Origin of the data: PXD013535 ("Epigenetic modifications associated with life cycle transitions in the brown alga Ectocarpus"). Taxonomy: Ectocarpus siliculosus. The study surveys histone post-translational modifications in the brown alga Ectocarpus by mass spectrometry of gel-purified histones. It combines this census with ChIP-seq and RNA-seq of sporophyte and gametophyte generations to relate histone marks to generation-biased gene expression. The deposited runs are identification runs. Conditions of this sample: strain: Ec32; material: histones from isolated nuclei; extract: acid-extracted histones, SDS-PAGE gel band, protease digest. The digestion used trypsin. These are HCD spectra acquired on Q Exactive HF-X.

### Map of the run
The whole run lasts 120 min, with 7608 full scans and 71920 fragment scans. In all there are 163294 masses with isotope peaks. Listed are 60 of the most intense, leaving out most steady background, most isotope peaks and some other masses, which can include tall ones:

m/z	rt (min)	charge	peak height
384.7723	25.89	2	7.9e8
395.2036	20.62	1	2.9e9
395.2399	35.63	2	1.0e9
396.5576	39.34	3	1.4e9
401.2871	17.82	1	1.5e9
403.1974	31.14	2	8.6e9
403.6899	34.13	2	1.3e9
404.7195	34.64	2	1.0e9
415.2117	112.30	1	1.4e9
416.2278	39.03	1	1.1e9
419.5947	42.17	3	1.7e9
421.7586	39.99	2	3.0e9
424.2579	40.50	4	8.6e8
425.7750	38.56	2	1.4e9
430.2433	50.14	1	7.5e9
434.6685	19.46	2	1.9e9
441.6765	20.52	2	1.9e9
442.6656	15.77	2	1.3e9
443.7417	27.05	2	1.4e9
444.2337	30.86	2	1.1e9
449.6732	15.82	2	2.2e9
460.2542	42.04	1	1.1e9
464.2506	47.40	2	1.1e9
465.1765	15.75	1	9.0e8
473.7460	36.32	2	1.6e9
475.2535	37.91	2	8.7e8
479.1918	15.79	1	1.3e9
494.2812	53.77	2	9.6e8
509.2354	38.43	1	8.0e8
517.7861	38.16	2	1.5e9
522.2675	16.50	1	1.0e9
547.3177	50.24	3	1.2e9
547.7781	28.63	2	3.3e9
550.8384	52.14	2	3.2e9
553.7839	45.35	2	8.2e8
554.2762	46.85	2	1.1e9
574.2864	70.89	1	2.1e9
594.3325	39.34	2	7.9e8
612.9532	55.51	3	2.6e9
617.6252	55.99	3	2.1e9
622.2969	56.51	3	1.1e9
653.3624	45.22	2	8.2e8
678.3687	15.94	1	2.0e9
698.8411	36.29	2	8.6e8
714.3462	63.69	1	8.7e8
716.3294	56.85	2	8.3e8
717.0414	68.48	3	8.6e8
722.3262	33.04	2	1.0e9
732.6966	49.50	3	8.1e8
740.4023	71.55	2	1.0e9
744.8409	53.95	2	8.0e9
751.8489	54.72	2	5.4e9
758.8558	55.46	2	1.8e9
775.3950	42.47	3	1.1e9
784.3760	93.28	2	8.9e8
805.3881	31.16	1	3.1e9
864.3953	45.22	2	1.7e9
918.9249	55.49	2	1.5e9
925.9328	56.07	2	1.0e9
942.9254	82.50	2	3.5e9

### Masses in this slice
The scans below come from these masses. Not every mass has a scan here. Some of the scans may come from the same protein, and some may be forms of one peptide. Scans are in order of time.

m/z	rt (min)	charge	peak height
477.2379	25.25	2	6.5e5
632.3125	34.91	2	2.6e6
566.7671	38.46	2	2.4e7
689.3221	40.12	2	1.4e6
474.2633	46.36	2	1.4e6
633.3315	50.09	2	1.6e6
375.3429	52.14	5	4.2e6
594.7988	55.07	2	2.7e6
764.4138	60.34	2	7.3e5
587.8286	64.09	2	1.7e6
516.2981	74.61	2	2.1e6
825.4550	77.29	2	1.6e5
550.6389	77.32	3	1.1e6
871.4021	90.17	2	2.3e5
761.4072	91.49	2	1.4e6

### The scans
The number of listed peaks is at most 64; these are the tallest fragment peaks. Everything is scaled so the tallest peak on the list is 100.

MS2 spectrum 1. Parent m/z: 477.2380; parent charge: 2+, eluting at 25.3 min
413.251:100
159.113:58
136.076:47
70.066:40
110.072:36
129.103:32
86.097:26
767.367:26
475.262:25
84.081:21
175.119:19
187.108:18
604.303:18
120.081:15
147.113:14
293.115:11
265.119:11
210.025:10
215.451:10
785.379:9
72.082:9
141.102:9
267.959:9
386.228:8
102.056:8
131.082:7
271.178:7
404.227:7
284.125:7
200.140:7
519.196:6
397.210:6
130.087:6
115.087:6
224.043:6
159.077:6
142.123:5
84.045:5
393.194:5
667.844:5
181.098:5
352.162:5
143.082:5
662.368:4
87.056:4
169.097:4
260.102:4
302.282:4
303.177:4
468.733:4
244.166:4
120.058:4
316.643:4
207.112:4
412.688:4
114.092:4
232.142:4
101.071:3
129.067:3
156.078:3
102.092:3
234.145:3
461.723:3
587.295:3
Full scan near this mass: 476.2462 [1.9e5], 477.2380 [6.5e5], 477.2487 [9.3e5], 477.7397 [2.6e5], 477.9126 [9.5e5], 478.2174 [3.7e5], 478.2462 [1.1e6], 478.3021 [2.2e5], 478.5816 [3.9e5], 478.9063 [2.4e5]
Explained peaks: y1+ +R = 175.119; y2+ +G = 232.142; y3+ +A = 303.177; y4+ +T = 404.227; y5+ +A = 475.262; y6+ +E = 604.303; y7+ +Y = 767.367; b2+ +SV = 187.108; b2-H2O+ = 169.097; a2+ = 159.113; precursor-NH3++ = 468.733; immonium V = 72.082; immonium E-H2O = 84.045; immonium E = 102.056; immonium Y = 136.076
Matches:
1. SVYEATAGR	0.99

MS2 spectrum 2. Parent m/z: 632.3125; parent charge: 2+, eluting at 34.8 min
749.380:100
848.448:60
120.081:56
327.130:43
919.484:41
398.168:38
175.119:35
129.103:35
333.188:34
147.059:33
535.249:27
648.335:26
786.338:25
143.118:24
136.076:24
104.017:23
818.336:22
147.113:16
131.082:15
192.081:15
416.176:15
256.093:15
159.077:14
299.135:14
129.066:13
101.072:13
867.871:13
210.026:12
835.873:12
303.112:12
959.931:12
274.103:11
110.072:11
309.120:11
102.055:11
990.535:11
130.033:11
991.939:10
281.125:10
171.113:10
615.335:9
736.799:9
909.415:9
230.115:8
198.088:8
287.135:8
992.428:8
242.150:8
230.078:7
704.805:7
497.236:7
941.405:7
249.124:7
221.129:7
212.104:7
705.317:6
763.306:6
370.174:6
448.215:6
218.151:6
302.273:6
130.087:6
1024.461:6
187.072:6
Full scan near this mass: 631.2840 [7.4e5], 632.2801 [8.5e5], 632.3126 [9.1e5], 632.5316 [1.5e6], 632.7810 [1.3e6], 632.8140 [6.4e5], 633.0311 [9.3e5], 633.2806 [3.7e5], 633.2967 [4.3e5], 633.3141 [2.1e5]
Explained peaks: y1+ +R = 175.119; y3+ +GT = 333.188; y4+ +D = 448.215; y5+ +S = 535.249; y6+ +L = 648.335; y7+ +T = 749.380; y8+ +V = 848.448; y9+ +A = 919.484; b2+ +EG = 187.072; b3+ +S = 274.103; b5+ +AA = 416.176; b3-H2O+ = 256.093; b4-H2O+ = 327.130; b5-H2O+ = 398.168; b6-H2O+ = 497.236; a1+ = 102.055; a2+ = 159.077; AV-CO internal = 143.118; AV internal = 171.113; SAA-H2O internal = 212.104; SAA internal = 230.115; AAV internal = 242.150; GSAA internal = 287.135
Matches:
1. EGSAAVTLSDGTR	0.99

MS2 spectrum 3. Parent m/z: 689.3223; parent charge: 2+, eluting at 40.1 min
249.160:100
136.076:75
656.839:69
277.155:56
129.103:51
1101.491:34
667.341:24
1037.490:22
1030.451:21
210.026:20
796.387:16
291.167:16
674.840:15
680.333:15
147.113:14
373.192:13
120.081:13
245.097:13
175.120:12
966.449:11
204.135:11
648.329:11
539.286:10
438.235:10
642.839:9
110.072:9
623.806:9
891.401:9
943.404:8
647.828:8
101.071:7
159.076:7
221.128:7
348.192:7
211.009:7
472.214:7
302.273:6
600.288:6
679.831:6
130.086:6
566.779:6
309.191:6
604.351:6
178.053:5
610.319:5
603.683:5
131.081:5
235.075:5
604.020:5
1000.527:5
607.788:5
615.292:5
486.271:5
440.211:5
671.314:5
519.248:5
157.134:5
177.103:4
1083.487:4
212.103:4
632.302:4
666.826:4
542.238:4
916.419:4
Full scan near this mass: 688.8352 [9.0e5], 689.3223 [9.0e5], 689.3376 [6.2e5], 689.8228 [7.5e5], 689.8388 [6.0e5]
Explained peaks: y1+ +K = 147.113; y2+ +G = 204.135; y3+ +S = 291.167; y4+ +F = 438.235; y5+ +T = 539.286; y6+ +A = 610.319; y7+ +G = 667.341; y8+ +E = 796.387; y9++ +M[+15.9949] = 472.214; y10+ +S = 1030.451; y11+ +A = 1101.491; y12++ +L = 607.788; b2+ +YL = 277.155; b3+ +A = 348.192; y1-H2O+ = 129.103; y1-NH3+ = 130.086; y10-CH4SO+ = 966.449; y11-CH4SO+ = 1037.490; y11-H2O+ = 1083.487; y11-H2O++ = 542.238; a2+ = 249.160; AS-CO internal = 131.081; AS internal = 159.076; SM[+15.9949] internal = 235.075; immonium F = 120.081; immonium Y = 136.076
Matches:
1. YLASM[+15.9949]EGATFSGK	0.99

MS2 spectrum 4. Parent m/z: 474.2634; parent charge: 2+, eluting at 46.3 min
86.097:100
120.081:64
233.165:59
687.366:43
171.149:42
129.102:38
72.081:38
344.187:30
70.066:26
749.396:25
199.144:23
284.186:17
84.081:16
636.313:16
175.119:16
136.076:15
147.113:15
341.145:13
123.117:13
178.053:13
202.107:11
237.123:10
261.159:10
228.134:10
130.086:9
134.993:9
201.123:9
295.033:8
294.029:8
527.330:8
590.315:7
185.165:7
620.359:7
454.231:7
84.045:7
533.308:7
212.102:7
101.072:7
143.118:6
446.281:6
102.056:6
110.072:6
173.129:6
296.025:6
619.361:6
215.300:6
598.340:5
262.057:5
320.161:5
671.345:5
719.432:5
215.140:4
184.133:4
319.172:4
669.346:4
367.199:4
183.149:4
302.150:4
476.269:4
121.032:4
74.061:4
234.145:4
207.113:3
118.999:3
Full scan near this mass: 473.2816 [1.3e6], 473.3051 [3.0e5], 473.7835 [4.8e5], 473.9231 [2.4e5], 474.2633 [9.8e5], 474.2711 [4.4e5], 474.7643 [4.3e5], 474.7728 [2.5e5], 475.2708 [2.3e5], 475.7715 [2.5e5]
Explained peaks: y1+ +K = 147.113; y2+ +S = 234.145; y4+ +EL = 476.269; y5+ +N = 590.315; y6+ +P = 687.366; y6++ = 344.187; b2+ +LF = 261.159; y1-H2O+ = 129.102; y1-NH3+ = 130.086; a2+ = 233.165; LS-CO internal = 173.129; LS internal = 201.123; PN internal = 212.102; PNE internal = 341.145; PNEL internal = 454.231; immonium P = 70.066; immonium E-H2O = 84.045; immonium K-NH3 = 84.081; immonium L/I = 86.097; immonium E = 102.056; immonium F = 120.081
Matches:
1. LFPNELSK	0.98

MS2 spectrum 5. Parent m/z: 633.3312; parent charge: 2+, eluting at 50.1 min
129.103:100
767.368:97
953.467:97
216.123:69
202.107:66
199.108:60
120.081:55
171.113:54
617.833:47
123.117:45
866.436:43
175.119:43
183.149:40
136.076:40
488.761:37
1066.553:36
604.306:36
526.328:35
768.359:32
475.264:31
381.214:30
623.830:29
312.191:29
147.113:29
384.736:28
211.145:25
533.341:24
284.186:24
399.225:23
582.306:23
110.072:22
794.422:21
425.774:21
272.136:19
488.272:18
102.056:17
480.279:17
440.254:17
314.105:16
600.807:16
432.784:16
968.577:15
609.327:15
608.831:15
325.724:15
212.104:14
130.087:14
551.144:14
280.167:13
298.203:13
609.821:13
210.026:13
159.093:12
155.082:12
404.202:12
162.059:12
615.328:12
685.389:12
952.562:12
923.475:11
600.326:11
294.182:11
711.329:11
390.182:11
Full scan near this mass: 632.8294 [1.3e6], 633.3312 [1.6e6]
Explained peaks: y1+ +R = 175.119; y5+ = 475.264; y6+ +E = 604.306; y7+ +Y = 767.368; y8+ +V = 866.436; y9+ +S = 953.467; y10+ +L = 1066.553; y11++ +P = 582.306; b2+ +TP = 199.108; b3+ +L = 312.191; b4+ +S = 399.225; b3-H2O+ = 294.182; b4-H2O+ = 381.214; b5-H2O+ = 480.279; a2+ = 171.113; precursor-H2O++ = 623.830; immonium E = 102.056; immonium Y = 136.076
Matches:
1. TPLSVYEATAGR as its M+1 isotope	0.99

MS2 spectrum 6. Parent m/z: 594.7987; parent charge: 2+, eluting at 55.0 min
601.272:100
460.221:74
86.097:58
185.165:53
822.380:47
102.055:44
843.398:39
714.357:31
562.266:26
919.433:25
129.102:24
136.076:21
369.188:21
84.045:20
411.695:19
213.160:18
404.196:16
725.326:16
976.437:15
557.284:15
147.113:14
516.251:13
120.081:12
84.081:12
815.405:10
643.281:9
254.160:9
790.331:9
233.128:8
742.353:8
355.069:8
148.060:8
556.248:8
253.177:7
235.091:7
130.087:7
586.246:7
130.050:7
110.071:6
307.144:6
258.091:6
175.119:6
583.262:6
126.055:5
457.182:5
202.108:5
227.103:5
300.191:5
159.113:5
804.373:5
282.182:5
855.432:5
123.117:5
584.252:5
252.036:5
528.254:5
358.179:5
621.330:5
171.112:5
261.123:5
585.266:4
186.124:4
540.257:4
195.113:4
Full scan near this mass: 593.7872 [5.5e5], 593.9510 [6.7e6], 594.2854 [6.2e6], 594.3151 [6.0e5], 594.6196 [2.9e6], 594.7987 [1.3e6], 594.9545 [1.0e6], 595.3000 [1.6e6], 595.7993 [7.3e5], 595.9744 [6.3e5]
Explained peaks: y1+ +E = 148.060; y2+ +S = 235.091; y5+ +HDV = 586.246; y7+ +GF = 790.331; y9+ +SV = 976.437; b2+ +VL = 213.160; b3+ +S = 300.191; b8+ = 855.432; y1-H2O+ = 130.050; b3-H2O+ = 282.182; a2+ = 185.165; GFHD internal = 457.182; immonium E-H2O = 84.045; immonium L/I = 86.097; immonium E = 102.055; immonium H = 110.071; immonium F = 120.081
Matches:
1. VLSVGFHDVSE	0.99

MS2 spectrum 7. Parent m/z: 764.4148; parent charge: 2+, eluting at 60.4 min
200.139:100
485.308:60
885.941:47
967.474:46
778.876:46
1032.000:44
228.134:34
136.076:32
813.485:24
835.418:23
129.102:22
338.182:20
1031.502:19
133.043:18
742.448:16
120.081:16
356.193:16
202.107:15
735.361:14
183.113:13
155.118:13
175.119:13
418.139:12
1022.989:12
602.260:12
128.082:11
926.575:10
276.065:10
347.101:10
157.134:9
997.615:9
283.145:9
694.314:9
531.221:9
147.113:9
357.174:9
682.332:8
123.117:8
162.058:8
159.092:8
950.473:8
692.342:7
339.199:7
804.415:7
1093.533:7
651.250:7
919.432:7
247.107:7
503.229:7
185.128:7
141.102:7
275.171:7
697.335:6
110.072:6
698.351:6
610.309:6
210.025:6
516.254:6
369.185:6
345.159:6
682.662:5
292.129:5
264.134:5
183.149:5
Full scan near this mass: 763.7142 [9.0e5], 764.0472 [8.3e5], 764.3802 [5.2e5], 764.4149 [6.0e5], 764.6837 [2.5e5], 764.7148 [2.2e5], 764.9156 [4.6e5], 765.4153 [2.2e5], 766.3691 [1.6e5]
Explained peaks: y1+ +K = 147.113; y2+ +Q = 275.171; y4+ +PL = 485.308; y7+ +GTV = 742.448; y8+ +A = 813.485; y9+ +I = 926.575; y10+ +A = 997.615; b2+ +AL = 185.128; b3+ +C[+57.0215] = 345.159; b5+ +DA = 531.221; b6+ +A = 602.260; y1-H2O+ = 129.102; b7-H2O+ = 697.335; a2+ = 157.134; a5+ = 503.229; immonium C(cam) = 133.043
Matches:
1. ALC[+57.0215]DAAIAGTVPLQK	0.99

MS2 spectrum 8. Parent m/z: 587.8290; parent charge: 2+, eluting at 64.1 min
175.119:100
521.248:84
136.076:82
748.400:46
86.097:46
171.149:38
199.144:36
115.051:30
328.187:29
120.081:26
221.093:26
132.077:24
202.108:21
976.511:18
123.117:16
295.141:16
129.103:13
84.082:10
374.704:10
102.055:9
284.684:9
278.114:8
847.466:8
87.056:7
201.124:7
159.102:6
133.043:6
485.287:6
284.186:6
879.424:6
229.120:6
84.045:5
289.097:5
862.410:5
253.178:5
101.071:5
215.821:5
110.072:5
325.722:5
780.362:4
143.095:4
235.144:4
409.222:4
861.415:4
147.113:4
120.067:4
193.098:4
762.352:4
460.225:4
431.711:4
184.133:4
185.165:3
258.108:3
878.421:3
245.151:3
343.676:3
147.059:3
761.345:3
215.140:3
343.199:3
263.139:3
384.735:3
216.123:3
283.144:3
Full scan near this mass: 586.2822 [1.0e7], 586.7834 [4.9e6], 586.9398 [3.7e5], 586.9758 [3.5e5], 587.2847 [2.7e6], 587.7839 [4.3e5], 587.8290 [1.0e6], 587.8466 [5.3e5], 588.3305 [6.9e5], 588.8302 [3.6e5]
Explained peaks: y1+ +R = 175.119; y3+ +SF = 409.222; y6+ +PLE = 748.400; y6++ = 374.704; y7+ +V = 847.466; y8+ +E = 976.511; b2+ +VV = 199.144; b3+ +E = 328.187; a2+ = 171.149; VE-CO internal = 201.124; VE internal = 229.120; immonium E-H2O = 84.045; immonium L/I = 86.097; immonium E = 102.055; immonium F = 120.081
Matches:
1. VVEVPLESFR	0.90

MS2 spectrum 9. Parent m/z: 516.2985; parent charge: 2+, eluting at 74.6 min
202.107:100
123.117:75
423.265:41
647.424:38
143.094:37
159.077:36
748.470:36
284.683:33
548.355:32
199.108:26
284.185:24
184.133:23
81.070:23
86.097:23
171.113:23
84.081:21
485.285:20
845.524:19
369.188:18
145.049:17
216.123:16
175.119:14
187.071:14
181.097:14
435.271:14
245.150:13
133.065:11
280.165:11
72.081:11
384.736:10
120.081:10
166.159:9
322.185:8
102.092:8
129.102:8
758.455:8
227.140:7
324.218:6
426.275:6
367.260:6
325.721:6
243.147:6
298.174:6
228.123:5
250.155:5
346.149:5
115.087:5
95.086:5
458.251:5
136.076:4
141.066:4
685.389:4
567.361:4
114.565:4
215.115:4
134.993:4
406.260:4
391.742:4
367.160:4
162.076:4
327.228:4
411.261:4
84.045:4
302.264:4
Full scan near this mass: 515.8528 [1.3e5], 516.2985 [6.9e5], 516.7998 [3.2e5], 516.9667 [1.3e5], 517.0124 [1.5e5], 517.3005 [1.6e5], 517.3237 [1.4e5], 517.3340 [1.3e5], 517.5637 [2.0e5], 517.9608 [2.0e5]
Explained peaks: y1+ +R = 175.119; y2+ +F = 322.185; y3+ +L = 435.271; y4+ +L = 548.355; y5+ +V = 647.424; y5++ = 324.218; y6+ +T = 748.470; y7+ +P = 845.524; y7++ = 423.265; b2+ +DA = 187.071; b4-H2O+ = 367.160; a2+ = 159.077; PTV-H2O internal = 280.165; PTV internal = 298.174; PTVL internal = 411.261; immonium V = 72.081; immonium L/I = 86.097; immonium F = 120.081
Matches:
1. DAPTVLLFR	0.99

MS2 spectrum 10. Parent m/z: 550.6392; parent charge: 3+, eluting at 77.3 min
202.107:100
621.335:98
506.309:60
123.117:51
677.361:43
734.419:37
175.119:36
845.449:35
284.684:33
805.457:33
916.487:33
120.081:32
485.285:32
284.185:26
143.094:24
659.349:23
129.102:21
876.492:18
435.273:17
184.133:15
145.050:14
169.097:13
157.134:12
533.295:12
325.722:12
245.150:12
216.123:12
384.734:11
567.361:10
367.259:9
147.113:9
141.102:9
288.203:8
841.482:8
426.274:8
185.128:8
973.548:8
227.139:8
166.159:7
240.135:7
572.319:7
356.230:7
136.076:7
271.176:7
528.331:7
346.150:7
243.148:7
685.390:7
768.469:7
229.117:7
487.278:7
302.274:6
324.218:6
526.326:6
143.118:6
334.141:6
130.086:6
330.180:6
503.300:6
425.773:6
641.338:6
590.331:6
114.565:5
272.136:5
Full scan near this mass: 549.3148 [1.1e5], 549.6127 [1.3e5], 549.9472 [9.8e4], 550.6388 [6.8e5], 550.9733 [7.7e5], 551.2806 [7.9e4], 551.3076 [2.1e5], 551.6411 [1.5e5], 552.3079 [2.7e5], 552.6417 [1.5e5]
Explained peaks: y1+ +R = 175.119; y2+ +L = 288.203; y3+ +F = 435.273; y4+ +A = 506.309; y5+ +D = 621.335; y6+ +L = 734.419; y7+ +A = 805.457; y8+ +A = 876.492; y9+ +P = 973.548; y9++ = 487.278; b3+ +KGG = 243.148; b4+ +L = 356.230; b5+ +F = 503.300; b6+ +S = 590.331; b7+ +S = 677.361; b9+ +PA = 845.449; b10+ +A = 916.487; y2-NH3+ = 271.176; b2-NH3+ = 169.097; b5-H2O+ = 485.285; b6-H2O+ = 572.319; b7-H2O+ = 659.349; b7-H2O++ = 330.180; AL-CO internal = 157.134; AL internal = 185.128; LD internal = 229.117; PAA internal = 240.135; DAF internal = 334.141; immonium F = 120.081
Matches:
1. KGGLFSSPAALDAFLR	0.99

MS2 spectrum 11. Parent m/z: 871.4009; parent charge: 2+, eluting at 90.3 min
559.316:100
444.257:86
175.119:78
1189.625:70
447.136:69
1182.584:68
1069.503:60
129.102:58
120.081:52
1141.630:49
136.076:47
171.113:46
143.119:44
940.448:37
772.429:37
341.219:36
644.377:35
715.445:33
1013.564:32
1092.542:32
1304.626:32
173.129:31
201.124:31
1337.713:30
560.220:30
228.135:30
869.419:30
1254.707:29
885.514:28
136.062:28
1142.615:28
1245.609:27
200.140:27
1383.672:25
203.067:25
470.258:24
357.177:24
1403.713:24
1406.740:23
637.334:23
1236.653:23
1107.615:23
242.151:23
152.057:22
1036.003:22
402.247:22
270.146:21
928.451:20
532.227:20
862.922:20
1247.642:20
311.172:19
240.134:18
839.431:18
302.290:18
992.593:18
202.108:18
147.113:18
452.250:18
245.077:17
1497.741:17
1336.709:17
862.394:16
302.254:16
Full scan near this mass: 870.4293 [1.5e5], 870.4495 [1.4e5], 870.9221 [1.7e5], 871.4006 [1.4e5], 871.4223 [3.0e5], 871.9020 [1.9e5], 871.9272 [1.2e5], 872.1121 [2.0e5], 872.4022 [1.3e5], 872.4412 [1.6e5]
Explained peaks: y1+ +R = 175.119; y5+ = 637.334; y7+ +TM = 869.419; y8+ +A = 940.448; y9+ +E = 1069.503; y10+ +I = 1182.584; b2+ +SD = 203.067; b4+ +ED = 447.136; b5+ +I = 560.220; a5+ = 532.227; precursor-H2O++ = 862.394; immonium Y = 136.076
Matches:
1. SDEDIIEATMGELYR	0.99
Probably mixed in: SISSLLQQLQSLPTAR/2 at m/z 871.49, with b2+ = 201.124; y4+ = 444.257; y6+ = 644.377; y7+ = 772.429; y8+ = 885.514; y10+ = 1141.630

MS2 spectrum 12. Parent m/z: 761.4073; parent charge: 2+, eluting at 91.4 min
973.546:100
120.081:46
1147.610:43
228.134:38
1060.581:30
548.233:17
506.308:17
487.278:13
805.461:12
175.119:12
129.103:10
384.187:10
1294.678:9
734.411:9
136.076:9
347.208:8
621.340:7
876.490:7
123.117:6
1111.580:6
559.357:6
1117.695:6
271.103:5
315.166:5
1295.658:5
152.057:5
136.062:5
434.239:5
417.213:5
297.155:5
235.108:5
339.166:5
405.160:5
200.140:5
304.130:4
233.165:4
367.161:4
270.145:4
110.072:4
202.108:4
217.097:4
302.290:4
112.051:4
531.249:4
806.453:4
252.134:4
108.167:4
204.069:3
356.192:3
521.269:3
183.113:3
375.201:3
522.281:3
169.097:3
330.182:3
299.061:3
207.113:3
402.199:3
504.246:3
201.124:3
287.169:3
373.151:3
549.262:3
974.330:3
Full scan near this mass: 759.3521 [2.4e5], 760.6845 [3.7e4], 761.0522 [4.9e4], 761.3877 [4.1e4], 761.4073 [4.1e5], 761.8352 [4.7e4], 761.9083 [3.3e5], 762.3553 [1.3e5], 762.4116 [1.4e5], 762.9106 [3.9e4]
Against scan 10, the neutral mass is about 128.10 Da lighter. Recurring here: scan 10's y1+, y4+, y5+, y6+, y7+, y8+, y9+ and y9++. Moved by the same mass: scan 10's b4+ to 228.134 (b3+ here), b5+ to 375.201 (b4+ here), b7+ to 549.262 (b6+ here).
Explained peaks: y1+ +R = 175.119; y4+ +AFL = 506.308; y5+ +D = 621.340; y6+ +L = 734.411; y7+ +A = 805.461; y8+ +A = 876.490; y9+ +P = 973.546; y9++ = 487.278; y10+ +S = 1060.581; y11+ +S = 1147.610; y12+ +F = 1294.678; b3+ +GGL = 228.134; b4+ +F = 375.201; b6+ +SS = 549.262; y10-NH3++ = 522.281; b6-H2O+ = 531.249; a3+ = 200.140; a4+ = 347.208; a6+ = 521.269; PA internal = 169.097; FS-CO internal = 207.113; FS-H2O internal = 217.097; FS internal = 235.108; immonium F = 120.081
Matches:
1. GGLFSSPAALDAFLR	0.99

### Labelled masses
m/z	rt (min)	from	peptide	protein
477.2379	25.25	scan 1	SVYEATAGR	PDS
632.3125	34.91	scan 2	EGSAAVTLSDGTR	Calcium/calmodulin-dependent protein kinase IV (D8LEH8)
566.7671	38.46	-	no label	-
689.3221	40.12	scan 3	YLASM[+15.9949]EGATFSGK	PDS
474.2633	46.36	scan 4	LFPNELSK	PDS
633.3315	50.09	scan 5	TPLSVYEATAGR as its M+1 isotope	PDS
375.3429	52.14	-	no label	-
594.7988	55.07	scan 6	VLSVGFHDVSE	Calcium/calmodulin-dependent protein kinase IV (D8LEH8)
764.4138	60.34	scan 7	ALC[+57.0215]DAAIAGTVPLQK	PDS
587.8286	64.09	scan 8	VVEVPLESFR	Calcium/calmodulin-dependent protein kinase IV (D8LEH8)
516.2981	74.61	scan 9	DAPTVLLFR	Calcium/calmodulin-dependent protein kinase IV (D8LEH8)
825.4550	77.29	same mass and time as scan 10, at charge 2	KGGLFSSPAALDAFLR	Calcium/calmodulin-dependent protein kinase IV (D8LEH8)
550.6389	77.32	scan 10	KGGLFSSPAALDAFLR	Calcium/calmodulin-dependent protein kinase IV (D8LEH8)
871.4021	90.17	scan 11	SDEDIIEATMGELYR	PDS
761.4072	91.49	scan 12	GGLFSSPAALDAFLR	Calcium/calmodulin-dependent protein kinase IV (D8LEH8)

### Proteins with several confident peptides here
- Scans 1, 3, 4, 5, 7 and 11: 6 peptides of Amine oxidase (PDS, D8LPN3). These scans cover residues 460-482, 497-508, 533-545 and 550-564 of its 571 residues.
- Scans 2, 6, 8, 9, 10 and 12: 6 peptides of Calcium/calmodulin-dependent protein kinase IV (PK, D8LEH8). These scans cover residues 729-750 and 782-818 of its 818 residues.